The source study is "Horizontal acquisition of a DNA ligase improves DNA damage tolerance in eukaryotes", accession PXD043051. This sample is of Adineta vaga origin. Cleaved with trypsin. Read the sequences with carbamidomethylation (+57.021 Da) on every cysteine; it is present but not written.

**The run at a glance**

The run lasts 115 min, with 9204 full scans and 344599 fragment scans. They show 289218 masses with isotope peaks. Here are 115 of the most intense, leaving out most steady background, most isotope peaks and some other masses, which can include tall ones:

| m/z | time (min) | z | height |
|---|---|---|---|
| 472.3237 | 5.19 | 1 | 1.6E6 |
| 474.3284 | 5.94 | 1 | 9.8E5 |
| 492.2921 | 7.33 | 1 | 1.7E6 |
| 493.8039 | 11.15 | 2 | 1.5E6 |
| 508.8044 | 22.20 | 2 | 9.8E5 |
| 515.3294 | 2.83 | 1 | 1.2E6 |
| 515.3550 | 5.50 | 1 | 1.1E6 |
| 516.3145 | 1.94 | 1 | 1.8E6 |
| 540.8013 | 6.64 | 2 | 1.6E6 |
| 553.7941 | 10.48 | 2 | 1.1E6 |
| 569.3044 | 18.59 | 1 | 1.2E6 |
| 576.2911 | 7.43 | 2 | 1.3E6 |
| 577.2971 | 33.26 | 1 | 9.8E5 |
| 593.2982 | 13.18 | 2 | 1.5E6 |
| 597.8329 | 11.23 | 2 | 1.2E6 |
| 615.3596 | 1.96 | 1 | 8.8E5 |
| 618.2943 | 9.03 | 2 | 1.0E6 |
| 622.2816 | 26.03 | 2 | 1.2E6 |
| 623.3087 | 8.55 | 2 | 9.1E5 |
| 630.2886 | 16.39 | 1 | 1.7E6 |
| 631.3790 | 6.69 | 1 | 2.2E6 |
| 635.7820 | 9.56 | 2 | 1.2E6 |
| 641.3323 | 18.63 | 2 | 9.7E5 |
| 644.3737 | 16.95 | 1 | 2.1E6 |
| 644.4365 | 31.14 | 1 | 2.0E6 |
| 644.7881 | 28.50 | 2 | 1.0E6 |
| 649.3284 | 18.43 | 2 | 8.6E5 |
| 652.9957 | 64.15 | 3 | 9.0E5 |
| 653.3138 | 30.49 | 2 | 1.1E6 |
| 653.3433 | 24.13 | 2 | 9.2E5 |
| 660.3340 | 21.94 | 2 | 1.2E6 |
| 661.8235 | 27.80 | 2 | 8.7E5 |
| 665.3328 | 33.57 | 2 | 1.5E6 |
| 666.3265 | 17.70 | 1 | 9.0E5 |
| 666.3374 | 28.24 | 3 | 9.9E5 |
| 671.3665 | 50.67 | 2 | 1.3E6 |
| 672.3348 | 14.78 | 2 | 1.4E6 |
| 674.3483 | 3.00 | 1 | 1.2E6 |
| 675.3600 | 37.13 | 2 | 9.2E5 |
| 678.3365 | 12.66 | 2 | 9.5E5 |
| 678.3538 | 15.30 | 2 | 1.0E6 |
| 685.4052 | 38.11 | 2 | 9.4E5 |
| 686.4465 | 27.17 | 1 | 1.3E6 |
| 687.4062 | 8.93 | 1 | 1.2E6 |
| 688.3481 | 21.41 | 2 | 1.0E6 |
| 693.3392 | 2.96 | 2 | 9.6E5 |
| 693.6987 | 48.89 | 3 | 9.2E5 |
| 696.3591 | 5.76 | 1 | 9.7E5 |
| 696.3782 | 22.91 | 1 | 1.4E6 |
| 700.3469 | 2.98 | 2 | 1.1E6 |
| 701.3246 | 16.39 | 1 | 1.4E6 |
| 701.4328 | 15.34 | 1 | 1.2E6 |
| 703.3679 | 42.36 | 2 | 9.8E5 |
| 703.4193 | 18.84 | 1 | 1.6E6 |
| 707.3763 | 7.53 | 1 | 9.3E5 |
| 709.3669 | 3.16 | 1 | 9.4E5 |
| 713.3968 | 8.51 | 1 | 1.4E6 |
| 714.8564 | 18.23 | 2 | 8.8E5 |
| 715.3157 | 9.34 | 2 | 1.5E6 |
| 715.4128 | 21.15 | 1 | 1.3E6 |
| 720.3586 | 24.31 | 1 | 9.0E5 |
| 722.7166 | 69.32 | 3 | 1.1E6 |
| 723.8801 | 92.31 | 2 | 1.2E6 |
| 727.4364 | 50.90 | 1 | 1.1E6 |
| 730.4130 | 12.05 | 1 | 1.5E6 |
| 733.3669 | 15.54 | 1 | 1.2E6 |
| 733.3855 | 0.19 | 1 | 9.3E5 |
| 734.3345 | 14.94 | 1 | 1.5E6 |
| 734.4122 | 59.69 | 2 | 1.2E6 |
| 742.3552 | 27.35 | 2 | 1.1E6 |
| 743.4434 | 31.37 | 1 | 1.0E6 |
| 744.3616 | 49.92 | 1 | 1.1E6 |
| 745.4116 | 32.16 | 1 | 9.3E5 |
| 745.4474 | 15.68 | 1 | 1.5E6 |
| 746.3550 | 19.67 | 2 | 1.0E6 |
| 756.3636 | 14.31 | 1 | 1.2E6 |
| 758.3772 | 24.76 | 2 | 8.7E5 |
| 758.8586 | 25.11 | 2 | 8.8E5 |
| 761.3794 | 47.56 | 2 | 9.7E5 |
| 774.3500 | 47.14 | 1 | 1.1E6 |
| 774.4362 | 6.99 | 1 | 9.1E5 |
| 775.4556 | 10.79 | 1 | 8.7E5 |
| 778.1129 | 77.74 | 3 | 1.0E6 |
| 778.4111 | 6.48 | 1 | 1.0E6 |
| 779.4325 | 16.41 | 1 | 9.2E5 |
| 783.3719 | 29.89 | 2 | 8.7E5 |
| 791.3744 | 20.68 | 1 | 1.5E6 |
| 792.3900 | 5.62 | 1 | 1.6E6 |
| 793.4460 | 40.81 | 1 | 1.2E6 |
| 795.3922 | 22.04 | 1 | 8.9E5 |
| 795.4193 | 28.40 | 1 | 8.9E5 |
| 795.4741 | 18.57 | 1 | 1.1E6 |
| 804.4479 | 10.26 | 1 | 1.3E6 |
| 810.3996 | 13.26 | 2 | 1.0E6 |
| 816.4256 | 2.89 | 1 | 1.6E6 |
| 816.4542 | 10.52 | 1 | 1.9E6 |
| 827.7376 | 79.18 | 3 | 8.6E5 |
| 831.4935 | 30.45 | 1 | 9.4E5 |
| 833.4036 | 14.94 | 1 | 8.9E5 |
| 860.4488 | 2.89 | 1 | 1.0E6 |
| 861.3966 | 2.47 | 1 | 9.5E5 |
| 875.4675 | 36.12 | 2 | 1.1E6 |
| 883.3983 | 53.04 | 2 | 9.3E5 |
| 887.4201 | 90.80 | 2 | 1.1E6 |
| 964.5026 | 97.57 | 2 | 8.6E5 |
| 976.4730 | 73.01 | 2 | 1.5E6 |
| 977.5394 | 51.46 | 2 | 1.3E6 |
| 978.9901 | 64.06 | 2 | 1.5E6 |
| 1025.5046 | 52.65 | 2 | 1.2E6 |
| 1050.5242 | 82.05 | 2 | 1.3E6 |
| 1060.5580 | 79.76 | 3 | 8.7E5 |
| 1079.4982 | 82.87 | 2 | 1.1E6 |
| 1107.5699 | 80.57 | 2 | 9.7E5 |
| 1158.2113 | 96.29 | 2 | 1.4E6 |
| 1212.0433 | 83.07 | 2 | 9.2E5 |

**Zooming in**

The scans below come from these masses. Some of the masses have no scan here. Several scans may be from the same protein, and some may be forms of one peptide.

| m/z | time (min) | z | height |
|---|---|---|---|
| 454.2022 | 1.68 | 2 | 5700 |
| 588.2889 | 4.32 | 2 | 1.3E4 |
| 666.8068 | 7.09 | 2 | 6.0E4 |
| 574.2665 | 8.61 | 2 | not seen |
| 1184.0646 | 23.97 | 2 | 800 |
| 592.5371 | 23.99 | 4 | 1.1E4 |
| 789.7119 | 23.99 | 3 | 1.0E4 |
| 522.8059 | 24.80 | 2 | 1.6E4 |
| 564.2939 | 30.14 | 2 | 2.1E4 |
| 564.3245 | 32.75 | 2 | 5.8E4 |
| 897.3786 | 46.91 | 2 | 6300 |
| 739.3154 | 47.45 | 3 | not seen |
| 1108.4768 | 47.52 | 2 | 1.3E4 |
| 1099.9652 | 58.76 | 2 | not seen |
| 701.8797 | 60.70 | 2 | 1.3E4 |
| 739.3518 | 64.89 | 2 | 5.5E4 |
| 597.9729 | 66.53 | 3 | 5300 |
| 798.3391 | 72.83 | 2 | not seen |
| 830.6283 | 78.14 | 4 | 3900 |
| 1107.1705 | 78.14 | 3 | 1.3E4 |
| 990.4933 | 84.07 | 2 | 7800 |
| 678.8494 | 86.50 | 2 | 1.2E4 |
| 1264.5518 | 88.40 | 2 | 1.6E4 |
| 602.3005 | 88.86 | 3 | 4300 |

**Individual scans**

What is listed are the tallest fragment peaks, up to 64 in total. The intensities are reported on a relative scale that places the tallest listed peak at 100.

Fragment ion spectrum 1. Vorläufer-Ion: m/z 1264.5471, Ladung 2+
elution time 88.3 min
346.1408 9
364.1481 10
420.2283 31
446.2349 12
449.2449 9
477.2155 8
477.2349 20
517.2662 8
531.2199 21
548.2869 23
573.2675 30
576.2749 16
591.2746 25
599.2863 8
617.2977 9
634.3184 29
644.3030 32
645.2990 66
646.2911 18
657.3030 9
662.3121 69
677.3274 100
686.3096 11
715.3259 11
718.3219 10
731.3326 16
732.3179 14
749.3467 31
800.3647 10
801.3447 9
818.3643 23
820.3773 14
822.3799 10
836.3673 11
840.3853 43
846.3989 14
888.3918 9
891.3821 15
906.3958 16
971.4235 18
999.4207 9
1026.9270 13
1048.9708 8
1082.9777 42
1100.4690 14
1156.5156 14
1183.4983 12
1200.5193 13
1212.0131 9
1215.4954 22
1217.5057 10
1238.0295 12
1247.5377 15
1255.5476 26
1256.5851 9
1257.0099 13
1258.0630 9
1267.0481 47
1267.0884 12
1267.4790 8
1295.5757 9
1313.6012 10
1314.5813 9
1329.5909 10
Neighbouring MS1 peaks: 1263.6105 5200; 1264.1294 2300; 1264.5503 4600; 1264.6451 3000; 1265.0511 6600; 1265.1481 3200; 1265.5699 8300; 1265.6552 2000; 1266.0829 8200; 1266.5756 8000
Annotation: {"420.2283": "y3", "548.2869": "y4", "677.3274": "y5", "840.3853": "y6", "971.4235": "y7", "1100.4690": "y8", "1215.4954": "y9", "1082.9777": "y18^2", "1156.5156": "y19^2", "364.1481": "b3", "477.2349": "b4", "591.2746": "b5", "662.3121": "b6", "749.3467": "b7", "836.3673": "b8", "1200.5193": "b11", "1313.6012": "b12", "822.3799": "y6-H2O", "346.1408": "b3-H2O", "573.2675": "b5-H2O", "644.3030": "b6-H2O", "645.2990": "b6-NH3", "731.3326": "b7-H2O", "732.3179": "b7-NH3", "818.3643": "b8-H2O", "906.3958": "b9-NH3", "1183.4983": "b11-NH3", "1295.5757": "b12-H2O", "634.3184": "a6", "1255.5476": "parent-H2O^2", "531.2199": "EQWS internal"}
Best match: ESFLNASSSNYIDEMYEQWSK
Confidence: 99%
Could also be: -
From: 2-oxoglutarate dehydrogenase complex component E1 (EDS130_LOCUS3526, A0A813R037, Adineta ricciae)

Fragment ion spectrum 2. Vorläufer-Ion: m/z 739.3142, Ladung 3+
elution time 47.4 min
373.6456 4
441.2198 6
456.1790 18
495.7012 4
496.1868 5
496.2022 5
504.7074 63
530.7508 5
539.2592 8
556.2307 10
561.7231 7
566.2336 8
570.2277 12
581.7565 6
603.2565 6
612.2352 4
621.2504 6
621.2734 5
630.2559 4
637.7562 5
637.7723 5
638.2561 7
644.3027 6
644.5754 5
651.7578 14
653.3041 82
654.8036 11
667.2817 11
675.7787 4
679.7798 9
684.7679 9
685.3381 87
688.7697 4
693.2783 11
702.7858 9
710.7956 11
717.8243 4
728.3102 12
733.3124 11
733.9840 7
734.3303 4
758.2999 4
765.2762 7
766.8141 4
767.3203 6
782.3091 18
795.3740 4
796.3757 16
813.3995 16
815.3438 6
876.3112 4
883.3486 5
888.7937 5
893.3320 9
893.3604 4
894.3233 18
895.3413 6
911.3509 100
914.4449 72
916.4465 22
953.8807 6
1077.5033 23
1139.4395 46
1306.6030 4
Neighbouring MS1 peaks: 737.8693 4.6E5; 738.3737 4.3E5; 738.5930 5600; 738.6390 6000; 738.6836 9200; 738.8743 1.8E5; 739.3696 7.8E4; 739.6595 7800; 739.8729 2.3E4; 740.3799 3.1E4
Annotation: {"441.2198": "y3", "685.3381": "y5", "813.3995": "y6", "914.4449": "y7", "653.3041": "y10^2", "717.8243": "y11^2", "566.2336": "b5", "667.2817": "b6", "782.3091": "b7", "911.3509": "b8", "456.1790": "b8^2", "504.7074": "b9^2", "651.7578": "b11^2", "796.3757": "y6-NH3", "644.3027": "y10-H2O^2", "765.2762": "b7-NH3", "893.3320": "b8-H2O", "894.3233": "b8-NH3", "495.7012": "b9-H2O^2", "496.1868": "b9-NH3^2", "693.2783": "b12-H2O^2", "733.3124": "parent-H2O^3", "621.2734": "PM[+15.9949]FTQ internal", "496.2022": "b9-H2O^2+i"}
Best match: QGHNETDEPM[+15.9949]FTQPFMYK
Confidence: 90%
Could also be: -
From: a variant or close relative of 2-oxoglutarate dehydrogenase complex component E1 (EDS130_LOCUS3526, A0A813R037, Adineta ricciae)

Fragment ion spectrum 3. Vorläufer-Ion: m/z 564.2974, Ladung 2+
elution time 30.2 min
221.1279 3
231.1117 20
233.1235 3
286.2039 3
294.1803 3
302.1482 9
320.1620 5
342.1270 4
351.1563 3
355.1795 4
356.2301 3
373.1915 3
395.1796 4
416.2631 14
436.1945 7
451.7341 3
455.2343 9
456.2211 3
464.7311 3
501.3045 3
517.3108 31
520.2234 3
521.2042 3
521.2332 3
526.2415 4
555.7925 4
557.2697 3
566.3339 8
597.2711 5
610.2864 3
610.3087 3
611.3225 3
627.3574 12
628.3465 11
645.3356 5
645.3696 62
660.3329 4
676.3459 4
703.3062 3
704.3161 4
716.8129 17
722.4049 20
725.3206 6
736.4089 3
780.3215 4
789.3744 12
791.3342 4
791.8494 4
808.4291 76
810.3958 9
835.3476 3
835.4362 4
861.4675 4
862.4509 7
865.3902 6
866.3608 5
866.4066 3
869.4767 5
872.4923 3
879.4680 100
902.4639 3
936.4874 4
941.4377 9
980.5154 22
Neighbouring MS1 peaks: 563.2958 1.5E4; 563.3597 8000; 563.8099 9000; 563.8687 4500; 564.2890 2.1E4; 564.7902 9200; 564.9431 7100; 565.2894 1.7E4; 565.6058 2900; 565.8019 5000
Annotation: {"416.2631": "y3", "517.3108": "y4", "645.3696": "y5", "808.4291": "y6", "879.4680": "y7", "980.5154": "y8", "320.1620": "b3", "627.3574": "y5-H2O", "628.3465": "y5-NH3", "861.4675": "y7-H2O", "862.4509": "y7-NH3", "231.1117": "b2-H2O", "302.1482": "b3-H2O", "221.1279": "a2", "555.7925": "parent-NH3^2", "521.2332": "YQTQ internal"}
Best match: FTAYQTQLR
Confidence: 99%
Could also be: -
From: Uncharacterized protein (XAT740_LOCUS4648, A0A813VA13, Adineta ricciae)

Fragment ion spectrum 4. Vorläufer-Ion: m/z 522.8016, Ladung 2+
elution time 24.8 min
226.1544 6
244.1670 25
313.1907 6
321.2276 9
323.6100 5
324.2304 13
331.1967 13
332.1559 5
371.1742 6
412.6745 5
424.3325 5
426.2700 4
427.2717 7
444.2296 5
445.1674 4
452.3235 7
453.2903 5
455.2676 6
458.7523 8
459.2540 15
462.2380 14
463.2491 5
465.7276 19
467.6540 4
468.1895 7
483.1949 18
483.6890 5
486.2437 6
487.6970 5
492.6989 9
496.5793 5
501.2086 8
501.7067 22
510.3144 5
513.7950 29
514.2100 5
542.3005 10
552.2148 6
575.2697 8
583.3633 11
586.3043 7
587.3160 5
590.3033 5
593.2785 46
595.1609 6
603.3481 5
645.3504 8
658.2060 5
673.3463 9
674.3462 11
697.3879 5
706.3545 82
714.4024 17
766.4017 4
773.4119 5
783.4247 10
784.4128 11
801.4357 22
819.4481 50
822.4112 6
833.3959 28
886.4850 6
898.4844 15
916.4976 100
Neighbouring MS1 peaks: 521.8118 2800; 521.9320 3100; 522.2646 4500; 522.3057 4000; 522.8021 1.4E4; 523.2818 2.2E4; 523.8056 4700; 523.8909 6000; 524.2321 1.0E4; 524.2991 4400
Annotation: {"244.1670": "y2", "331.1967": "y3", "462.2380": "y4", "593.2785": "y5", "819.4481": "y7", "916.4976": "y8", "458.7523": "y8^2", "226.1544": "b2", "452.3235": "b4", "583.3633": "b5", "714.4024": "b6", "801.4357": "b7", "898.4844": "b8", "444.2296": "y4-H2O", "575.2697": "y5-H2O", "321.2276": "b3-H2O", "783.4247": "b7-H2O", "784.4128": "b7-NH3", "513.7950": "parent-H2O^2", "324.2304": "PLI internal", "455.2676": "PLIM internal", "586.3043": "PLIMM internal"}
Best match: KPLIMMSPK
Confidence: 99%
Could also be: -
From: a variant or close relative of 2-oxoglutarate dehydrogenase complex component E1 (EDS130_LOCUS3526, A0A813R037, Adineta ricciae)

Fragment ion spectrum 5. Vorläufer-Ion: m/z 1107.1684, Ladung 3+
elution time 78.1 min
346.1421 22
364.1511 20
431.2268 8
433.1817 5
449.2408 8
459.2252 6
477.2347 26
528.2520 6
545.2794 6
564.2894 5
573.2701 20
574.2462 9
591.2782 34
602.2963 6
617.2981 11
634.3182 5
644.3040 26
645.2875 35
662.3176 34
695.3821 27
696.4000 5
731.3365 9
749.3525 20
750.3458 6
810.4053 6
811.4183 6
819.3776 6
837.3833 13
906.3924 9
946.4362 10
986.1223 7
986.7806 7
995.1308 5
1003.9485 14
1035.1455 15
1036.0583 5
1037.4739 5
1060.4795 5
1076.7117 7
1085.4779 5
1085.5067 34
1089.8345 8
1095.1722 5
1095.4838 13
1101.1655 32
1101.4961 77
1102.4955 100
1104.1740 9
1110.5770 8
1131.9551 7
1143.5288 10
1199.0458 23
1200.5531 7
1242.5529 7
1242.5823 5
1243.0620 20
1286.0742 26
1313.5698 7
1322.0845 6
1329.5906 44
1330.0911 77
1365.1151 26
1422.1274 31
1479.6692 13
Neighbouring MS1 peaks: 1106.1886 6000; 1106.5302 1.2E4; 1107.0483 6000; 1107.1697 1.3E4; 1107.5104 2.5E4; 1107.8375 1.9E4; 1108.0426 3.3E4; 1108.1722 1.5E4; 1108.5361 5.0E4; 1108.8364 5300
Relative to scan 1, this peptide measures about 791.40 Da heavier. Recurring here: scan 1's b3, b4, b5, b6 and b7.
Annotation: {"695.3821": "y6", "810.4053": "y7", "946.4362": "y15^2", "1003.9485": "y16^2", "1060.4795": "y17^2", "1199.0458": "y19^2", "1242.5529": "y20^2", "1286.0742": "y21^2", "1329.5906": "y22^2", "1365.1151": "y23^2", "1422.1274": "y24^2", "986.1223": "y25^3", "1035.1455": "y26^3", "364.1511": "b3", "477.2347": "b4", "591.2782": "b5", "662.3176": "b6", "749.3525": "b7", "346.1421": "b3-H2O", "459.2252": "b4-H2O", "573.2701": "b5-H2O", "574.2462": "b5-NH3", "644.3040": "b6-H2O", "645.2875": "b6-NH3", "731.3365": "b7-H2O", "906.3924": "b9-NH3", "449.2408": "a4", "634.3182": "a6", "1101.1655": "parent-H2O^3", "1101.4961": "parent-NH3^3", "1243.0620": "y20^2+i", "1330.0911": "y22^2+i"}
Best match: ESFLNASSSNYIDEMYEQWSKDPQSVHK
Confidence: 90%
Could also be: -
From: 2-oxoglutarate dehydrogenase complex component E1 (EDS130_LOCUS3526, A0A813R037, Adineta ricciae)

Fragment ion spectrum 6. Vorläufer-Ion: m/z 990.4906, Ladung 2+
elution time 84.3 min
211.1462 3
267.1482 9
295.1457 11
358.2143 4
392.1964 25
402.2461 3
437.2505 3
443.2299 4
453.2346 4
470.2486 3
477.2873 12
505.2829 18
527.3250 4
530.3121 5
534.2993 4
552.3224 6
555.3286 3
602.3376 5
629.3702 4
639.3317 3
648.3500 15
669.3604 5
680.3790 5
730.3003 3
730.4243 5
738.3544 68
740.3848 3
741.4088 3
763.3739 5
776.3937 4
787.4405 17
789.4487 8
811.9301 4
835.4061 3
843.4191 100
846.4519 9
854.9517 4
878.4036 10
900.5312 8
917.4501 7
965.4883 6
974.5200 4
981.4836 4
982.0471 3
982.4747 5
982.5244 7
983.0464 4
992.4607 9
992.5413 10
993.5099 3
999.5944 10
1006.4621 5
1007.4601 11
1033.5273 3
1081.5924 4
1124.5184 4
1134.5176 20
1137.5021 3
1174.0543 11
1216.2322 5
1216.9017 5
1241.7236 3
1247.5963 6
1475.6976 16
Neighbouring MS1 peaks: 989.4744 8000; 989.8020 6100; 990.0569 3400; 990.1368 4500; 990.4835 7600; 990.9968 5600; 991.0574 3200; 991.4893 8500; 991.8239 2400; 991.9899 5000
Annotation: {"437.2505": "y3", "534.2993": "y4", "648.3500": "y5", "763.3739": "y6", "878.4036": "y7", "1006.4621": "y8", "1134.5176": "y9", "1247.5963": "y10", "1475.6976": "y12", "738.3544": "y12^2", "843.4191": "y14^2", "295.1457": "b2", "392.1964": "b3", "505.2829": "b4", "602.3376": "b5", "846.4519": "b7", "974.5200": "b8", "267.1482": "a2", "477.2873": "a4", "981.4836": "parent-H2O^2", "211.1462": "PL internal", "358.2143": "FPL internal", "552.3224": "PLPMI internal", "680.3790": "PLPMIQ internal"}
Best match: FFPLPMIQQDDNPYVR
Confidence: 99%
Could also be: -
From: MATH domain-containing protein (EDS130_LOCUS17938, A0A814L952, Adineta ricciae)
Likely also present: LVDNLNAEIVLGTVQNIR, charge 2, m/z 991.06; its peaks: y3 402.2461, y5 629.3702, b6 669.3604, y6 730.4243, y7 787.4405, y8 900.5312, b9 982.5244, y9 999.5944, b10 1081.5924, y11 1241.7236

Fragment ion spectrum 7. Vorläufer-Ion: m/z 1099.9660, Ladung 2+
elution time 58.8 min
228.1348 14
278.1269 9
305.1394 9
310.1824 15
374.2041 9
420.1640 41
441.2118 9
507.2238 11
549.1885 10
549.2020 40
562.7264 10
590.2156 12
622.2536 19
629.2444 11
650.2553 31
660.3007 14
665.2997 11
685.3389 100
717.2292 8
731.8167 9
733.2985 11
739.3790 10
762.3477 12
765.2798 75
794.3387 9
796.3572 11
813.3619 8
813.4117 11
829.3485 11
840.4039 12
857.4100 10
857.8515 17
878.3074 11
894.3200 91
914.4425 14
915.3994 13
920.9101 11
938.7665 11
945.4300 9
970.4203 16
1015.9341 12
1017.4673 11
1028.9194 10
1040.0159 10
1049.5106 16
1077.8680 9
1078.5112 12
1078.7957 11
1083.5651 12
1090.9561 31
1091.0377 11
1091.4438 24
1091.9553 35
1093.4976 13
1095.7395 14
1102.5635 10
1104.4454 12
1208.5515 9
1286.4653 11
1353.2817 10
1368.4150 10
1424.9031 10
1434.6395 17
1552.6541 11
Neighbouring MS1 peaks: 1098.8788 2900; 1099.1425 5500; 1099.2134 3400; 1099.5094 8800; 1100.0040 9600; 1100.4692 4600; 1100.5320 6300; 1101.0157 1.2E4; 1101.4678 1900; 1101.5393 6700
Compared with scan 2, the neutral mass is about 17.00 Da lighter. Shared peaks include that scan's y3, y5 and y7.
Annotation: {"441.2118": "y3", "685.3389": "y5", "914.4425": "y7", "1208.5515": "y9", "1434.6395": "y11", "1015.9341": "y16^2", "420.1640": "b4", "549.2020": "b5", "650.2553": "b6", "765.2798": "b7", "894.3200": "b8", "796.3572": "y6-NH3", "278.1269": "a3", "622.2536": "a6", "1090.9561": "parent-H2O^2", "1091.4438": "parent-NH3^2"}
Best match: [-17.0265]-QGHNETDEPM[+15.9949]FTQPFMYK
Confidence: 99%
Could also be: -
From: a variant or close relative of 2-oxoglutarate dehydrogenase complex component E1 (EDS130_LOCUS3526, A0A813R037, Adineta ricciae)

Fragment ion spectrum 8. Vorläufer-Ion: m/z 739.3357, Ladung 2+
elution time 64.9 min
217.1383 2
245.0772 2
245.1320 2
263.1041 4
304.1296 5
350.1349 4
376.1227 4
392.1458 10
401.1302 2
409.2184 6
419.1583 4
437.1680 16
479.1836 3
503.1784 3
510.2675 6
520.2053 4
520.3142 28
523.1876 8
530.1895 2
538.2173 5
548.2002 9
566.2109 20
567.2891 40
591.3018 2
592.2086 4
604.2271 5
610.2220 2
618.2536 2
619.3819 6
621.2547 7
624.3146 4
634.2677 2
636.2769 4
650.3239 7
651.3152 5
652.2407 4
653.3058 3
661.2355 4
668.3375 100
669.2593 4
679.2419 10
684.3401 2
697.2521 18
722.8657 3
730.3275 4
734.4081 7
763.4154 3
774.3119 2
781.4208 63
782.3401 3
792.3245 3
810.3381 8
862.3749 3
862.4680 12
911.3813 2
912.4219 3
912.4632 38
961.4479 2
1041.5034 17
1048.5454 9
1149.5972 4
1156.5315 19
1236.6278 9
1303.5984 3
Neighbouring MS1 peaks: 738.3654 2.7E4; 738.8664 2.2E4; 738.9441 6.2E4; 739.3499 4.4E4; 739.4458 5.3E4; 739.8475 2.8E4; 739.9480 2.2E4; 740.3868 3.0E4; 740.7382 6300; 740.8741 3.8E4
Annotation: {"409.2184": "y3", "510.2675": "y4", "567.2891": "y5", "668.3375": "y6", "781.4208": "y7", "912.4632": "y8", "1041.5034": "y9", "1156.5315": "y10", "1303.5984": "y11", "437.1680": "b4", "566.2109": "b5", "697.2521": "b6", "810.3381": "b7", "911.3813": "b8", "650.3239": "y6-H2O", "651.3152": "y6-NH3", "763.4154": "y7-H2O", "304.1296": "b3-H2O", "419.1583": "b4-H2O", "548.2002": "b5-H2O", "679.2419": "b6-H2O", "792.3245": "b7-H2O", "538.2173": "a5", "669.2593": "a6", "782.3401": "a7", "730.3275": "parent-H2O^2", "217.1383": "MI-CO internal", "245.0772": "DE internal", "245.1320": "MI internal", "263.1041": "FD internal", "350.1349": "SFD internal", "392.1458": "FDE internal", "523.1876": "FDEM internal"}
Best match: SSFDEMITGTSFR
Confidence: 99%
Could also be: -
From: a variant or close relative of 2-oxoglutarate dehydrogenase complex component E1 (EDS130_LOCUS3526, A0A813R037, Adineta ricciae)

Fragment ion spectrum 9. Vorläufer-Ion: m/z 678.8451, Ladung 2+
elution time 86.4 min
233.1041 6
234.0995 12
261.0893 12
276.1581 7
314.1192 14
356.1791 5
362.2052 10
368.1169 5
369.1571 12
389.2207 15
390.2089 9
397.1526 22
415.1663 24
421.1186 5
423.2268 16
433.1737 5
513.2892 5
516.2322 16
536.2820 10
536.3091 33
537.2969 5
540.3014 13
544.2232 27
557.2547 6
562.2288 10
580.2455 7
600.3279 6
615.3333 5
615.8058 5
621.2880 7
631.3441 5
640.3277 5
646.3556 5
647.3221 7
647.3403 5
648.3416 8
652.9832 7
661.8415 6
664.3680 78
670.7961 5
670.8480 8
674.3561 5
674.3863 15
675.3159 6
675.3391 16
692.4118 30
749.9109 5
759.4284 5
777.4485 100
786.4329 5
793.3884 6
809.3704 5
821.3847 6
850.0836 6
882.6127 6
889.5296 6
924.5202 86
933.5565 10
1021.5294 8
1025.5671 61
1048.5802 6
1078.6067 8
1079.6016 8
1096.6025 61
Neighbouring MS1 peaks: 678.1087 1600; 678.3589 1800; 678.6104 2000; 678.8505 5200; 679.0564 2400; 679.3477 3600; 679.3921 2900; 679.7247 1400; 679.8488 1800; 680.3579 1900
Annotation: {"276.1581": "y2", "423.2268": "y3", "536.3091": "y4", "664.3680": "y5", "777.4485": "y6", "924.5202": "y7", "1025.5671": "y8", "513.2892": "y8^2", "1096.6025": "y9", "261.0893": "b2", "433.1737": "b4", "580.2455": "b5", "821.3847": "b7", "646.3556": "y5-H2O", "647.3403": "y5-NH3", "759.4284": "y6-H2O", "1078.6067": "y9-H2O", "540.3014": "y9-NH3^2", "314.1192": "b3-H2O", "415.1663": "b4-H2O", "562.2288": "b5-H2O", "675.3159": "b6-H2O", "793.3884": "a7", "362.2052": "TFL internal", "389.2207": "FLQ internal", "1079.6016": "y9-H2O+i"}
Best match: EMATFLQLFEK
Confidence: 99%
Could also be: -
From: Uncharacterized protein (XAT740_LOCUS4648, A0A813VA13, Adineta ricciae)

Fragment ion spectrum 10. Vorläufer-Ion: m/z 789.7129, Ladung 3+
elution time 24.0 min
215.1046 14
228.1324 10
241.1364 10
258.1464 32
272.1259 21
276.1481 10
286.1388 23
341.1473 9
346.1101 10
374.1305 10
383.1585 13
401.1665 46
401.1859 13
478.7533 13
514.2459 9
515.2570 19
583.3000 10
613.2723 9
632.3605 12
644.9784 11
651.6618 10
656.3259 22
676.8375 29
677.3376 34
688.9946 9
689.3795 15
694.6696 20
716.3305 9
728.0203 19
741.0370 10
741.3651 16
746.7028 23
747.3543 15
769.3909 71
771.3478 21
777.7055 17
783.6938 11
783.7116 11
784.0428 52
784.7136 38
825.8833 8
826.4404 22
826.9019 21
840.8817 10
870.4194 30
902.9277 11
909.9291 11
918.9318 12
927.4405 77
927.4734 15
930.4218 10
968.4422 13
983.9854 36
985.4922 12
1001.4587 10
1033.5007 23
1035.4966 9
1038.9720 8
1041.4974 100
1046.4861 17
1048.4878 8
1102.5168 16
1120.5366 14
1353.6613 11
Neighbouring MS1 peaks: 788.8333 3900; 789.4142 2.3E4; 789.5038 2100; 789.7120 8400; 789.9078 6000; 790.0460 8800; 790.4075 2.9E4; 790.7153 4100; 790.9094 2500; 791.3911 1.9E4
Annotation: {"632.3605": "y5", "689.3795": "y6", "826.4404": "y7", "676.8375": "y11^2", "769.3909": "y13^2", "826.9019": "y14^2", "870.4194": "y15^2", "927.4405": "y16^2", "983.9854": "y17^2", "1041.4974": "y18^2", "694.6696": "y18^3", "286.1388": "b3", "401.1665": "b4", "514.2459": "b5", "771.3478": "b14^2", "1046.4861": "b19^2", "918.9318": "y16-NH3^2", "383.1585": "b4-H2O", "258.1464": "a3", "783.7116": "parent-H2O^3", "784.0428": "parent-NH3^3", "228.1324": "LN internal", "272.1259": "GVD internal", "374.1305": "NSDG internal", "677.3376": "y11^2+i"}
Best match: [+42.0106]-SGVDLNSDGKPYHEHGDKIEK
Confidence: 99%
Could also be: -
From: Uncharacterized protein (EDS130_LOCUS5192, A0A814XPZ4, Adineta ricciae)

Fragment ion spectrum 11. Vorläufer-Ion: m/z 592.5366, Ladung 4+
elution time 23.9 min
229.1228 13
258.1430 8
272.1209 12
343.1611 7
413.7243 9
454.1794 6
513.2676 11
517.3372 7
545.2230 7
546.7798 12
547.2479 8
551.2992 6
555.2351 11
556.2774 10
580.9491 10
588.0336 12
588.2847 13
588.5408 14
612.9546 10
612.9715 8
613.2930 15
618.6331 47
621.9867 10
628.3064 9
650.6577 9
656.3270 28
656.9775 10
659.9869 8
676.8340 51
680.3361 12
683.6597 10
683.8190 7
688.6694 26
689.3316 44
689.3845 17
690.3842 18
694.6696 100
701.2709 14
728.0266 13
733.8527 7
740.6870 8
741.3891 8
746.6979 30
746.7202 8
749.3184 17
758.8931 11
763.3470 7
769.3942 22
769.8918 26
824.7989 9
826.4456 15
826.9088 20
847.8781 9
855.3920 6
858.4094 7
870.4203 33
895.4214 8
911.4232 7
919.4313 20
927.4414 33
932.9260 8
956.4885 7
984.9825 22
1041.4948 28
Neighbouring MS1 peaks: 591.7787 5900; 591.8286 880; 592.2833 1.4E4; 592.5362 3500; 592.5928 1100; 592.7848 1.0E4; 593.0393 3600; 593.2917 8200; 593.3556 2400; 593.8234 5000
Same neutral mass as scan 10, in a different charge state and at about the same time. Shared peaks include scan 10's y7, y11^2, y13^2, y14^2, y15^2, y16^2, y18^2 and y18^3.
Annotation: {"517.3372": "y4", "689.3845": "y6", "826.4456": "y7", "413.7243": "y7^2", "546.7798": "y9^2", "628.3064": "y10^2", "676.8340": "y11^2", "769.3942": "y13^2", "513.2676": "y13^3", "826.9088": "y14^2", "870.4203": "y15^2", "927.4414": "y16^2", "618.6331": "y16^3", "656.3270": "y17^3", "1041.4948": "y18^2", "694.6696": "y18^3", "746.6979": "y20^3", "258.1430": "a3", "588.0336": "parent-H2O^4", "588.2847": "parent-NH3^4", "343.1611": "DLN internal", "588.5408": "parent-NH3^4+i", "769.8918": "y13^2+i"}
Best match: [+42.0106]-SGVDLNSDGKPYHEHGDKIEK
Confidence: 99%
Could also be: -
From: Uncharacterized protein (EDS130_LOCUS5192, A0A814XPZ4, Adineta ricciae)

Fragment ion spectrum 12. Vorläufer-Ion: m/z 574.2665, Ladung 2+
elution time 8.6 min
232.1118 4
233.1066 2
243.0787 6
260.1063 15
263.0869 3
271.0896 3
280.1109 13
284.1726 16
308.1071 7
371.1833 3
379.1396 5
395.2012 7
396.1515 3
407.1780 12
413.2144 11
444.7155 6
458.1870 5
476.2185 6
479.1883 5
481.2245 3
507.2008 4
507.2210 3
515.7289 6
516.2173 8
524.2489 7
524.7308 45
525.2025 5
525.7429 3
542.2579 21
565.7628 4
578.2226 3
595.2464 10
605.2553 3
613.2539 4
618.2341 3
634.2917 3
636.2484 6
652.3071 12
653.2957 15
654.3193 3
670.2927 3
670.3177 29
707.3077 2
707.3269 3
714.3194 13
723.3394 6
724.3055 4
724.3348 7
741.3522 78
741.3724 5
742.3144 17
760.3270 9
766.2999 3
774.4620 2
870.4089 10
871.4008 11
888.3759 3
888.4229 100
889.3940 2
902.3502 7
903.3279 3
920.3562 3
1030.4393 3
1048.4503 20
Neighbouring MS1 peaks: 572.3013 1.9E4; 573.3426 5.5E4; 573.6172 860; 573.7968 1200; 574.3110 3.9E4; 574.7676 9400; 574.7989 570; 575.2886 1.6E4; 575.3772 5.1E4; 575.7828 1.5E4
Annotation: {"284.1726": "y2", "413.2144": "y3", "542.2579": "y4", "670.3177": "y5", "741.3522": "y6", "371.1833": "y6^2", "888.4229": "y7", "444.7155": "y7^2", "1048.4503": "y8", "524.7308": "y8^2", "260.1063": "b2", "407.1780": "b3", "395.2012": "y3-H2O", "524.2489": "y4-H2O", "652.3071": "y5-H2O", "653.2957": "y5-NH3", "723.3394": "y6-H2O", "724.3348": "y6-NH3", "870.4089": "y7-H2O", "871.4008": "y7-NH3", "1030.4393": "y8-H2O", "515.7289": "y8-H2O^2", "516.2173": "y8-NH3^2", "232.1118": "a2", "280.1109": "CF-CO internal", "308.1071": "CF internal", "396.1515": "EEH internal", "458.1870": "AQEE internal", "476.2185": "FAQE internal", "507.2008": "CFAQ internal"}
Best match: VCFAQEEHK
Confidence: 99%
Could also be: -
From: a variant or close relative of 2-oxoglutarate dehydrogenase complex component E1 (EDS130_LOCUS3526, A0A813R037, Adineta ricciae)

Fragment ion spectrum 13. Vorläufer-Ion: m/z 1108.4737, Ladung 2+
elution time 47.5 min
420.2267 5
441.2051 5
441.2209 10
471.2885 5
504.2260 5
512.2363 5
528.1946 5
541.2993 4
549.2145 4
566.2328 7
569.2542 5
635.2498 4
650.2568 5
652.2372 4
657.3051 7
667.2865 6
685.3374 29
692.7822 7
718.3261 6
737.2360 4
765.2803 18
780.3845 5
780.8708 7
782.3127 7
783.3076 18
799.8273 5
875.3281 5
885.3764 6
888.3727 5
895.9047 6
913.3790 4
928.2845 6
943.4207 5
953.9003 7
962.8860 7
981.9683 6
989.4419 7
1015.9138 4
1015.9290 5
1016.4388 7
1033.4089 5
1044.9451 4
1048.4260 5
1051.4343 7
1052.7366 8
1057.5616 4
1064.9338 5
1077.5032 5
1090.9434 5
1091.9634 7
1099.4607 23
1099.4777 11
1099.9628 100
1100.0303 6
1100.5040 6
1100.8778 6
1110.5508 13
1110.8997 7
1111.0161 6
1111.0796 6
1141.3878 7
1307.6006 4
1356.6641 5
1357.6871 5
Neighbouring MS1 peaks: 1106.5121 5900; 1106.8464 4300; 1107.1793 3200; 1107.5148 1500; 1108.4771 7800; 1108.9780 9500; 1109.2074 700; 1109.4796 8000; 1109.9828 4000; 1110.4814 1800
The same neutral mass as scan 2, at another charge and at about the same time. Shared peaks include scan 2's b5, b6, b7, y3 and y5.
Annotation: {"441.2209": "y3", "685.3374": "y5", "1015.9290": "y16^2", "566.2328": "b5", "667.2865": "b6", "782.3127": "b7", "888.3727": "b15^2", "953.9003": "b16^2", "549.2145": "b5-NH3", "650.2568": "b6-NH3", "765.2803": "b7-NH3", "1099.4777": "parent-H2O^2", "1099.9628": "parent-NH3^2", "718.3261": "PM[+15.9949]FTQP internal", "1016.4388": "y16^2+i"}
Best match: QGHNETDEPM[+15.9949]FTQPFMYK
Confidence: 90%
Could also be: -
From: a variant or close relative of 2-oxoglutarate dehydrogenase complex component E1 (EDS130_LOCUS3526, A0A813R037, Adineta ricciae)

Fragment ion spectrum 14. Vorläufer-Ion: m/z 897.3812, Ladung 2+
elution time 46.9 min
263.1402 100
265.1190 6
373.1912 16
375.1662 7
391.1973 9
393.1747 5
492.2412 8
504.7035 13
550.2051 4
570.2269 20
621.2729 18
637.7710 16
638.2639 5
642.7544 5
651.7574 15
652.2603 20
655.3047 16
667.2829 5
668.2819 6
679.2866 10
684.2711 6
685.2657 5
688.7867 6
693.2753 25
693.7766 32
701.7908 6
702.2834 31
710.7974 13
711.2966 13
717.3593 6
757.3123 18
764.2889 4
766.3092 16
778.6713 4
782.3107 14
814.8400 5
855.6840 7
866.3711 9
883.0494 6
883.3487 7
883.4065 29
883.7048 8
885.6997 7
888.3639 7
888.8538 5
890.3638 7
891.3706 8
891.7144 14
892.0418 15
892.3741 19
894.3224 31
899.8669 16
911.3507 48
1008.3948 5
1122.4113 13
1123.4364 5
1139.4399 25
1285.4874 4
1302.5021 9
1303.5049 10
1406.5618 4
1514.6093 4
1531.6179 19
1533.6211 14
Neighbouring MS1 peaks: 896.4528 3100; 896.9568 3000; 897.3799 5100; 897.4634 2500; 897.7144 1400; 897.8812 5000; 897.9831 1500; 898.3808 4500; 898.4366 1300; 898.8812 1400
Relative to scan 2, the neutral mass is about 422.17 Da lighter. Shared peaks include scan 2's b6, b7, b8, b9^2 and b11^2.
Annotation: {"263.1402": "y2", "391.1973": "y3", "492.2412": "y4", "883.4065": "y7", "667.2829": "b6", "782.3107": "b7", "911.3507": "b8", "1008.3948": "b9", "504.7035": "b9^2", "1302.5021": "b11", "651.7574": "b11^2", "702.2834": "b12^2", "1531.6179": "b13", "766.3092": "b13^2", "814.8400": "b14^2", "866.3711": "y7-NH3", "764.2889": "b7-H2O", "894.3224": "b8-NH3", "1285.4874": "b11-NH3", "642.7544": "b11-H2O^2", "693.2753": "b12-H2O^2", "693.7766": "b12-NH3^2", "1514.6093": "b13-NH3", "757.3123": "b13-H2O^2", "888.3639": "parent-H2O^2", "888.8538": "parent-NH3^2", "621.2729": "PM[+15.9949]FTQ internal", "652.2603": "b11^2+i", "1303.5049": "b11+i"}
Best match: QGHNETDEPM[+15.9949]FTQPF
Confidence: 95%
Could also be: -
From: a variant or close relative of 2-oxoglutarate dehydrogenase complex component E1 (EDS130_LOCUS3526, A0A813R037, Adineta ricciae)

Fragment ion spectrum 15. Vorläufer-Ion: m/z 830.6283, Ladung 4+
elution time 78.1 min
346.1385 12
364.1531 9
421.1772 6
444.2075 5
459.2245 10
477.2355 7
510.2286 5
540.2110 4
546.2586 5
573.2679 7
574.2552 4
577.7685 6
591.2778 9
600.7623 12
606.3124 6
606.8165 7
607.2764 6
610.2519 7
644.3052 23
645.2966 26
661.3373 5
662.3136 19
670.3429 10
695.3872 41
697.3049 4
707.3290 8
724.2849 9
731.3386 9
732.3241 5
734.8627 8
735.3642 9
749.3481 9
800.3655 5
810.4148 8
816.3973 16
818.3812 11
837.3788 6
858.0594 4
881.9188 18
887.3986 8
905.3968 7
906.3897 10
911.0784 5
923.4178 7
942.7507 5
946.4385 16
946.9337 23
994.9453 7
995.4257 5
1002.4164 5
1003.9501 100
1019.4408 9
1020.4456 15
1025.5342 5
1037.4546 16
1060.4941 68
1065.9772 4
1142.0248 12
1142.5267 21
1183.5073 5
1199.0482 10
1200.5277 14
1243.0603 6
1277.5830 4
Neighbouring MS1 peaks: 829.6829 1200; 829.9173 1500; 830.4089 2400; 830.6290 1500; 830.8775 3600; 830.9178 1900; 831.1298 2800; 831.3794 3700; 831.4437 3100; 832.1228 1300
Same neutral mass as scan 5, at another charge and at about the same time. Shared peaks include that scan's b6, b7, y6, y7, y15^2, y16^2, y17^2 and y19^2.
Annotation: {"695.3872": "y6", "810.4148": "y7", "1025.5342": "y9", "606.3124": "y10^2", "670.3429": "y11^2", "734.8627": "y12^2", "816.3973": "y13^2", "881.9188": "y14^2", "946.4385": "y15^2", "1003.9501": "y16^2", "1060.4941": "y17^2", "707.3290": "y17^3", "1142.0248": "y18^2", "1199.0482": "y19^2", "364.1531": "b3", "477.2355": "b4", "591.2778": "b5", "662.3136": "b6", "749.3481": "b7", "923.4178": "b9", "1037.4546": "b10", "1200.5277": "b11", "661.3373": "y11-H2O^2", "994.9453": "y16-H2O^2", "346.1385": "b3-H2O", "459.2245": "b4-H2O", "573.2679": "b5-H2O", "574.2552": "b5-NH3", "644.3052": "b6-H2O", "645.2966": "b6-NH3", "731.3386": "b7-H2O", "732.3241": "b7-NH3", "905.3968": "b9-H2O", "906.3897": "b9-NH3", "1019.4408": "b10-H2O", "606.8165": "y10^2+i", "735.3642": "y12^2+i", "946.9337": "y15^2+i", "1142.5267": "y18^2+i"}
Best match: ESFLNASSSNYIDEMYEQWSKDPQSVHK
Confidence: 99%
Could also be: -
From: 2-oxoglutarate dehydrogenase complex component E1 (EDS130_LOCUS3526, A0A813R037, Adineta ricciae)

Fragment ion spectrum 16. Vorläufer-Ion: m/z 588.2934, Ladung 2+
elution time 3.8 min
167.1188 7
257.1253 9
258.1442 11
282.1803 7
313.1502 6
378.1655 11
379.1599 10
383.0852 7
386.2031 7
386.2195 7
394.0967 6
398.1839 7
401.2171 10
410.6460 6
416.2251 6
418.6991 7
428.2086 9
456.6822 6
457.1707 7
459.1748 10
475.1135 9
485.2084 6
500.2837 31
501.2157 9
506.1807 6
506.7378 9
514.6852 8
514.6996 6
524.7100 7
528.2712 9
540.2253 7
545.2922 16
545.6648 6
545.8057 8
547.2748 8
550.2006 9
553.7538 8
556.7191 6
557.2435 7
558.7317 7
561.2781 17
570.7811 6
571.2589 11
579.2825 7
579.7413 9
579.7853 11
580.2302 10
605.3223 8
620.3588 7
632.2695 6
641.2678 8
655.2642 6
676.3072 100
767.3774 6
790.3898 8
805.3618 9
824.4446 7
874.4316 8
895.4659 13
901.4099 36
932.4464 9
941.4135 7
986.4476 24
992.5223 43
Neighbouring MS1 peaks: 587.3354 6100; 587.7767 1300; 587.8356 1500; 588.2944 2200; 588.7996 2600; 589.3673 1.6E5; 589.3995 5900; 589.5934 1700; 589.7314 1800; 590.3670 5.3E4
Annotation: {"500.2837": "y4", "561.2781": "b4", "676.3072": "b5", "901.4099": "b7", "258.1442": "y2-NH3", "386.2031": "y3-NH3", "506.7378": "b8-NH3^2", "579.2825": "parent-H2O^2", "579.7853": "parent-NH3^2"}
Best match: QRFEDPQQK
Confidence: 90%
Could also be: -
From: 2-oxoglutarate dehydrogenase complex component E1 (EDS130_LOCUS3526, A0A813R037, Adineta ricciae)

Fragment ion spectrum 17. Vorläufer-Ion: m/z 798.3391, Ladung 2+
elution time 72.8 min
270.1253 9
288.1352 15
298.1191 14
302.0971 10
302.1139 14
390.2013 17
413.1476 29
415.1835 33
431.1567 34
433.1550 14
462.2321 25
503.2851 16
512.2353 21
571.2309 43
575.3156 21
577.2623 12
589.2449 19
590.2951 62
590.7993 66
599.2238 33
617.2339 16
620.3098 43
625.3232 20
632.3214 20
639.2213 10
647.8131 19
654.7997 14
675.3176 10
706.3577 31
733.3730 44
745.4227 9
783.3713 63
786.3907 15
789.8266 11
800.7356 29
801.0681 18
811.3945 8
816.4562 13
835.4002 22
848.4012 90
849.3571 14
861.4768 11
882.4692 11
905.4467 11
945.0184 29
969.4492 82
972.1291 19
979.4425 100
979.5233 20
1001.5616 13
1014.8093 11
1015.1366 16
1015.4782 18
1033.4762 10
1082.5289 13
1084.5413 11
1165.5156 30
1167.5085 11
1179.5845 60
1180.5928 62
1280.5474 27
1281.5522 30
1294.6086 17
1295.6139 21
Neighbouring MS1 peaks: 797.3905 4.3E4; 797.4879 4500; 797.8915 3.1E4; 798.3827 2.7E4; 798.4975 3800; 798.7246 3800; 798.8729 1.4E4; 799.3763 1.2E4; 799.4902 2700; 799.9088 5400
Annotation: {"390.2013": "y3", "503.2851": "y4", "632.3214": "y5", "733.3730": "y6", "848.4012": "y7", "979.4425": "y8", "1165.5156": "y9", "1280.5474": "y10", "431.1567": "b3", "617.2339": "b4", "298.1191": "b2-H2O", "413.1476": "b3-H2O", "599.2238": "b4-H2O", "288.1352": "a2", "589.2449": "a4", "789.8266": "parent-NH3^2", "433.1550": "DWM internal", "1281.5522": "y10+i"}
Best match: EWDWMDTELDQK
Confidence: 99%
Could also be: -
From: Uncharacterized protein (XAT740_LOCUS4648, A0A813VA13, Adineta ricciae)
Likely also present: ADLDPIWYCEIAK, charge 2, m/z 797.39; its peaks: b4 415.1835, b5 512.2353, y5 620.3098, b6 625.3232, y6 783.3713, b7 811.3945, y7 969.4492, y8 1082.5289, y9 1179.5845, y10 1294.6086

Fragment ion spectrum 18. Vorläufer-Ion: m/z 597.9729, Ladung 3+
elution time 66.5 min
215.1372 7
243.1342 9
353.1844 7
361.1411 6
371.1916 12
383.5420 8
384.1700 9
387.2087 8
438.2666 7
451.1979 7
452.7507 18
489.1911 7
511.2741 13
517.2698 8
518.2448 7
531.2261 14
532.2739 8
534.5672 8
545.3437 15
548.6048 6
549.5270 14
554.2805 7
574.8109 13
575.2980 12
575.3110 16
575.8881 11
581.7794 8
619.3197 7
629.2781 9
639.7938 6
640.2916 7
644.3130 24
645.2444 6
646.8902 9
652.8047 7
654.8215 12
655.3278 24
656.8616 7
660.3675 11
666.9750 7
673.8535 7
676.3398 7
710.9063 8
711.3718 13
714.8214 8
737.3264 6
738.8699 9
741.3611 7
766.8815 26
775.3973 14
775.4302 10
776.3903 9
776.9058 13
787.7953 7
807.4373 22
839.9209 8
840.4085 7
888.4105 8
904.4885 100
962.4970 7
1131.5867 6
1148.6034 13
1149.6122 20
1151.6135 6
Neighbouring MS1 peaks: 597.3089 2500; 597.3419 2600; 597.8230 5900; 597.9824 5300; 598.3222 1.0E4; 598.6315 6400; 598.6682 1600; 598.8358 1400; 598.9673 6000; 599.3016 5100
Annotation: {"545.3437": "y4", "660.3675": "y5", "807.4373": "y6", "904.4885": "y7", "452.7507": "y7^2", "1148.6034": "y9", "574.8109": "y9^2", "654.8215": "y10^2", "711.3718": "y11^2", "775.3973": "y12^2", "839.9209": "y13^2", "243.1342": "b2", "371.1916": "b3", "644.3130": "b5", "741.3611": "b6", "517.2698": "y8-H2O^2", "1131.5867": "y9-NH3", "766.8815": "y12-NH3^2", "353.1844": "b3-H2O", "215.1372": "a2", "518.2448": "LCPF internal", "531.2261": "EQLC internal", "575.3110": "y9^2+i"}
Best match: IEQLCPFPFDEIRK
Confidence: 99%
Could also be: -
From: a variant or close relative of 2-oxoglutarate dehydrogenase complex component E1 (EDS130_LOCUS3526, A0A813R037, Adineta ricciae)

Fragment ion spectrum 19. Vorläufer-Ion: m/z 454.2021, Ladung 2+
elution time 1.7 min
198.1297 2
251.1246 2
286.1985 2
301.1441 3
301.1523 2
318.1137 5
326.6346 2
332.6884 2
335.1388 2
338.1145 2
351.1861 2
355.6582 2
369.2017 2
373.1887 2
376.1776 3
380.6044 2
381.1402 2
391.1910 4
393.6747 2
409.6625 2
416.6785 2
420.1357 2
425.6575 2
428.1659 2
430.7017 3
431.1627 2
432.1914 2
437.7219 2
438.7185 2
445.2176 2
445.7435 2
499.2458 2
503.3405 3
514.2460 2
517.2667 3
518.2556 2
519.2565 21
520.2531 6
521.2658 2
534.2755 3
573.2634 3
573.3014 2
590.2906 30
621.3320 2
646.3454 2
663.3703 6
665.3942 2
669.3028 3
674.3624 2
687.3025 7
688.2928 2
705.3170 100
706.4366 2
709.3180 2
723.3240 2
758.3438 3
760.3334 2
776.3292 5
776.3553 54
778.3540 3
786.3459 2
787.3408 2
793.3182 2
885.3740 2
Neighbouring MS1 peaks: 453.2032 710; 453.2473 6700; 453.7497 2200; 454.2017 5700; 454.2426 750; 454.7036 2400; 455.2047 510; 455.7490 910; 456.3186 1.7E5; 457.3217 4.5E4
Annotation: {"391.1910": "y3", "519.2565": "y4", "590.2906": "y5", "705.3170": "y6", "776.3553": "y7", "318.1137": "b3", "373.1887": "y3-H2O", "251.1246": "y4-H2O^2", "573.2634": "y5-NH3", "687.3025": "y6-H2O", "688.2928": "y6-NH3", "758.3438": "y7-H2O"}
Best match: MADAQSER
Confidence: 99%
Could also be: -
From: MATH domain-containing protein (EDS130_LOCUS17938, A0A814L952, Adineta ricciae)

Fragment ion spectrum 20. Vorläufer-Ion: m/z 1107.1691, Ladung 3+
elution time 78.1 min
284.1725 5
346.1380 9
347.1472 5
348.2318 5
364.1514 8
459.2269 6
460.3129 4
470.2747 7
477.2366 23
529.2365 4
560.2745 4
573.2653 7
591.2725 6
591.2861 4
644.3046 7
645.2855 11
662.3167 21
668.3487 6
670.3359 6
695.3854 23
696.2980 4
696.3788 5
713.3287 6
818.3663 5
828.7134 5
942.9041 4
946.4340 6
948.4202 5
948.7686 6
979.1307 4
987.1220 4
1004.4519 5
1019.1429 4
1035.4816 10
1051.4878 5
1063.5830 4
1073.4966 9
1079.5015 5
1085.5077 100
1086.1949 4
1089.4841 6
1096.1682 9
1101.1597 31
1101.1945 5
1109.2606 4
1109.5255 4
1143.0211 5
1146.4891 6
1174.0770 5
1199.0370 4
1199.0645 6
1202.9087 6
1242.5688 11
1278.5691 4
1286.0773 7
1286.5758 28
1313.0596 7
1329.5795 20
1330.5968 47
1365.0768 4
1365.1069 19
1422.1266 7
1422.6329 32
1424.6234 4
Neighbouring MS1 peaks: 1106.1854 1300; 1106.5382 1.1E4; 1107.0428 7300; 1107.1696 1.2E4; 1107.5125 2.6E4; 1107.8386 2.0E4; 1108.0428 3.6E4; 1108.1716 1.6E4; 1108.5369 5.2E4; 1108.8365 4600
Same neutral mass as scan 15, in a different charge state and at about the same time. The peaks in common include that scan's b3, b4, b5, b6, y6, y11^2, y15^2 and y19^2.
Annotation: {"284.1725": "y2", "470.2747": "y4", "695.3854": "y6", "670.3359": "y11^2", "946.4340": "y15^2", "1199.0370": "y19^2", "1242.5688": "y20^2", "1286.0773": "y21^2", "1329.5795": "y22^2", "1365.1069": "y23^2", "1422.1266": "y24^2", "364.1514": "b3", "477.2366": "b4", "591.2725": "b5", "662.3167": "b6", "1313.0596": "b22^2", "1051.4878": "y17-H2O^2", "346.1380": "b3-H2O", "459.2269": "b4-H2O", "573.2653": "b5-H2O", "644.3046": "b6-H2O", "645.2855": "b6-NH3", "818.3663": "b8-H2O", "1101.1597": "parent-H2O^3"}
Best match: ESFLNASSSNYIDEMYEQWSKDPQSVHK
Confidence: 90%
Could also be: -
From: 2-oxoglutarate dehydrogenase complex component E1 (EDS130_LOCUS3526, A0A813R037, Adineta ricciae)

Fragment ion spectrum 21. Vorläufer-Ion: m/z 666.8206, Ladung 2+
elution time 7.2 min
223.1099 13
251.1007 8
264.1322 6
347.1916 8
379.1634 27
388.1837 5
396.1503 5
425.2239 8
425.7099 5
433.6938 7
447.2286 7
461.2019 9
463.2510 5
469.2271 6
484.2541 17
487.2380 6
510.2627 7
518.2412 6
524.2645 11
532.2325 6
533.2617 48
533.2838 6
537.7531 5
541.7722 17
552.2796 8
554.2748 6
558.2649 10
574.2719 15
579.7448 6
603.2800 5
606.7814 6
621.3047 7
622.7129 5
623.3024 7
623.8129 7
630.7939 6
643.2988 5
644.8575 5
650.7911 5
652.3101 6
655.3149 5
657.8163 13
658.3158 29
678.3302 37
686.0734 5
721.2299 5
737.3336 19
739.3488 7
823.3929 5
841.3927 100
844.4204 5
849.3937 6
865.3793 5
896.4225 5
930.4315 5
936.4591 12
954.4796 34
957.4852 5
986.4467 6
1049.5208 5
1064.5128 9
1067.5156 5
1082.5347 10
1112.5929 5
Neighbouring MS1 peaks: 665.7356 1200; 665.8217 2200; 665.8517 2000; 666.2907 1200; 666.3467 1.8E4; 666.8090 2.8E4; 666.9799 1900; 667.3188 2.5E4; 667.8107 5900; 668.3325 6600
Annotation: {"347.1916": "y3", "484.2541": "y4", "621.3047": "y5", "678.3302": "y6", "841.3927": "y7", "954.4796": "y8", "1082.5347": "y9", "541.7722": "y9^2", "623.3024": "y10^2", "251.1007": "b2", "379.1634": "b3", "655.3149": "b5", "849.3937": "b7", "986.4467": "b8", "823.3929": "y7-H2O", "936.4591": "y8-H2O", "469.2271": "y8-NH3^2", "1064.5128": "y9-H2O", "533.2617": "y9-NH3^2", "223.1099": "a2", "657.8163": "parent-H2O^2"}
Best match: SYQLYGHHEAK
Confidence: 99%
Could also be: -
From: a variant or close relative of 2-oxoglutarate dehydrogenase complex component E1 (EDS130_LOCUS3526, A0A813R037, Adineta ricciae)

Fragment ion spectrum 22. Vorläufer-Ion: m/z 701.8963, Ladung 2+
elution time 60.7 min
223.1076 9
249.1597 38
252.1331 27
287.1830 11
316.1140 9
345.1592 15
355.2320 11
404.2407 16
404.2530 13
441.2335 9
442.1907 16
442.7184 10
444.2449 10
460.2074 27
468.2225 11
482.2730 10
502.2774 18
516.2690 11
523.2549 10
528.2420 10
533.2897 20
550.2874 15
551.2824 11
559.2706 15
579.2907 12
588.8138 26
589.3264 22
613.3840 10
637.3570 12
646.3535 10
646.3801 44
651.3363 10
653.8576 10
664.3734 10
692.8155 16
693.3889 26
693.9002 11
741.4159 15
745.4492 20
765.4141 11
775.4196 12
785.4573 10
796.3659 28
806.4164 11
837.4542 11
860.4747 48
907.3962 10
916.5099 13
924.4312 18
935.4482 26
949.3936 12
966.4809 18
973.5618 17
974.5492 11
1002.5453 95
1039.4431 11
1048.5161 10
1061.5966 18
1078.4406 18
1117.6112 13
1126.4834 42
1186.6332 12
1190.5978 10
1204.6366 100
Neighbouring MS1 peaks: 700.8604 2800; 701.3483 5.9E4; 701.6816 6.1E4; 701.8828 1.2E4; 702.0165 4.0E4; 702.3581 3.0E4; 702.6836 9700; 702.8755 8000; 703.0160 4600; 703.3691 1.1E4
Annotation: {"404.2530": "y4", "533.2897": "y5", "646.3801": "y6", "745.4492": "y7", "860.4747": "y8", "973.5618": "y9", "1117.6112": "y11", "1204.6366": "y12", "516.2690": "y5-NH3", "1186.6332": "y12-H2O", "693.3889": "parent-NH3^2"}
Best match: VVSGSLDVLETVGK
Confidence: 99%
Could also be: -
From: Uncharacterized protein (XAT740_LOCUS4648, A0A813VA13, Adineta ricciae)

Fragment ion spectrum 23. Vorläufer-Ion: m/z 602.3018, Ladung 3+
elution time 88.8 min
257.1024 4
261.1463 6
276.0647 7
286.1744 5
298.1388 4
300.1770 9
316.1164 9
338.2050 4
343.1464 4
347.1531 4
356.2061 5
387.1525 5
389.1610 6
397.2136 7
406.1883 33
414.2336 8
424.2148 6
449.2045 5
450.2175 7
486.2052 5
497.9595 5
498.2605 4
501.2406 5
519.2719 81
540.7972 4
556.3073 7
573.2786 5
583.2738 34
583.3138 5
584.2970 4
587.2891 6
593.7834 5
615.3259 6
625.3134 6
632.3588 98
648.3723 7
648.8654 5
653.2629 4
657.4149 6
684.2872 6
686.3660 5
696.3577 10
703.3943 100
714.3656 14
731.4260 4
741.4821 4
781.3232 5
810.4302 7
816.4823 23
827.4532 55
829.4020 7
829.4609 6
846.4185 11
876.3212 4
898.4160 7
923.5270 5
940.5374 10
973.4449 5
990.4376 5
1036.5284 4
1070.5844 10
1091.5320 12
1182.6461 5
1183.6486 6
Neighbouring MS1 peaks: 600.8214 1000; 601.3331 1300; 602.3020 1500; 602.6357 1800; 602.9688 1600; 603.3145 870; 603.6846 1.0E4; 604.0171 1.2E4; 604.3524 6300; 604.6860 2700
Annotation: {"406.1883": "y3", "519.2719": "y4", "632.3588": "y5", "703.3943": "y6", "816.4823": "y7", "1091.5320": "y9", "286.1744": "b3", "714.3656": "b7", "829.4020": "b8", "389.1610": "y3-NH3", "615.3259": "y5-NH3", "686.3660": "y6-NH3", "583.2738": "b6-H2O", "696.3577": "b7-H2O", "276.0647": "DC internal", "316.1164": "ADE internal", "387.1525": "ADEA internal"}
Best match: TLADEAIDCLAILCAR
Confidence: 99%
Could also be: -
From: a variant or close relative of Uncharacterized protein (XAT740_LOCUS4648, A0A813VA13, Adineta ricciae)

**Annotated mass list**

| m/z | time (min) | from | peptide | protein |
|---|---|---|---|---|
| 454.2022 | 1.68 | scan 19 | MADAQSER | MATH domain-containing protein (A0A814L952) |
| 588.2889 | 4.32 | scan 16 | QRFEDPQQK | 2-oxoglutarate dehydrogenase complex component E1 (A0A813R037) |
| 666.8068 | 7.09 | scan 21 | SYQLYGHHEAK | a variant or close relative of 2-oxoglutarate dehydrogenase complex component E1 (A0A813R037) |
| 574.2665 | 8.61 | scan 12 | VCFAQEEHK | a variant or close relative of 2-oxoglutarate dehydrogenase complex component E1 (A0A813R037) |
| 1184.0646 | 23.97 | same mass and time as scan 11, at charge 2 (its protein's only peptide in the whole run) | [+42.0106]-SGVDLNSDGKPYHEHGDKIEK | Uncharacterized protein (A0A814XPZ4) (rests on one peptide) |
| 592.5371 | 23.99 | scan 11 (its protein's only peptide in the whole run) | [+42.0106]-SGVDLNSDGKPYHEHGDKIEK | Uncharacterized protein (A0A814XPZ4) (rests on one peptide) |
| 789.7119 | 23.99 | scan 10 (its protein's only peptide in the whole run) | [+42.0106]-SGVDLNSDGKPYHEHGDKIEK | Uncharacterized protein (A0A814XPZ4) (rests on one peptide) |
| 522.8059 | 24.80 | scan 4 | KPLIMMSPK | a variant or close relative of 2-oxoglutarate dehydrogenase complex component E1 (A0A813R037) |
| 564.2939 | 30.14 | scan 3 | FTAYQTQLR | Uncharacterized protein (A0A813VA13) |
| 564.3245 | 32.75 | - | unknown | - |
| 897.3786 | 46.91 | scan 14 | QGHNETDEPM[+15.9949]FTQPF | a variant or close relative of 2-oxoglutarate dehydrogenase complex component E1 (A0A813R037) |
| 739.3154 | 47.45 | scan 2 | QGHNETDEPM[+15.9949]FTQPFMYK | a variant or close relative of 2-oxoglutarate dehydrogenase complex component E1 (A0A813R037) |
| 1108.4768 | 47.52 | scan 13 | QGHNETDEPM[+15.9949]FTQPFMYK | a variant or close relative of 2-oxoglutarate dehydrogenase complex component E1 (A0A813R037) |
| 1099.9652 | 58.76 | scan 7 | [-17.0265]-QGHNETDEPM[+15.9949]FTQPFMYK | a variant or close relative of 2-oxoglutarate dehydrogenase complex component E1 (A0A813R037) |
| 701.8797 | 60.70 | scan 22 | VVSGSLDVLETVGK | Uncharacterized protein (A0A813VA13) |
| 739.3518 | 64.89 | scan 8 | SSFDEMITGTSFR | a variant or close relative of 2-oxoglutarate dehydrogenase complex component E1 (A0A813R037) |
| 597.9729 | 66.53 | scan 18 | IEQLCPFPFDEIRK | a variant or close relative of 2-oxoglutarate dehydrogenase complex component E1 (A0A813R037) |
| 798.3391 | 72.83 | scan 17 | EWDWMDTELDQK | Uncharacterized protein (A0A813VA13) |
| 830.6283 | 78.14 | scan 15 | ESFLNASSSNYIDEMYEQWSKDPQSVHK | 2-oxoglutarate dehydrogenase complex component E1 (A0A813R037) |
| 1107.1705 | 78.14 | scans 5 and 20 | ESFLNASSSNYIDEMYEQWSKDPQSVHK | 2-oxoglutarate dehydrogenase complex component E1 (A0A813R037) |
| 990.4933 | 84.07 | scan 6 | FFPLPMIQQDDNPYVR | MATH domain-containing protein (A0A814L952) |
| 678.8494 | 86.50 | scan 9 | EMATFLQLFEK | Uncharacterized protein (A0A813VA13) |
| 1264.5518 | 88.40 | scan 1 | ESFLNASSSNYIDEMYEQWSK | 2-oxoglutarate dehydrogenase complex component E1 (A0A813R037) |
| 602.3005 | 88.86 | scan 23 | TLADEAIDCLAILCAR | a variant or close relative of Uncharacterized protein (A0A813VA13) |

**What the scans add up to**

- Scans 1, 2, 4, 5, 7, 8, 12, 13, 14, 15, 16, 18, 20 and 21: 10 peptides of 2-oxoglutarate dehydrogenase complex component E1 (EDS130_LOCUS3526, A0A813R037, Adineta ricciae) or of its close relatives.
- Scans 3, 9, 17, 22 and 23: 5 peptides of Uncharacterized protein (XAT740_LOCUS4648, A0A813VA13, Adineta ricciae) or of its close relatives.
- Scans 6 and 19: 2 peptides of MATH domain-containing protein (EDS130_LOCUS17938, A0A814L952, Adineta ricciae). These scans cover residues 328-335 and 436-451 of its 502 residues.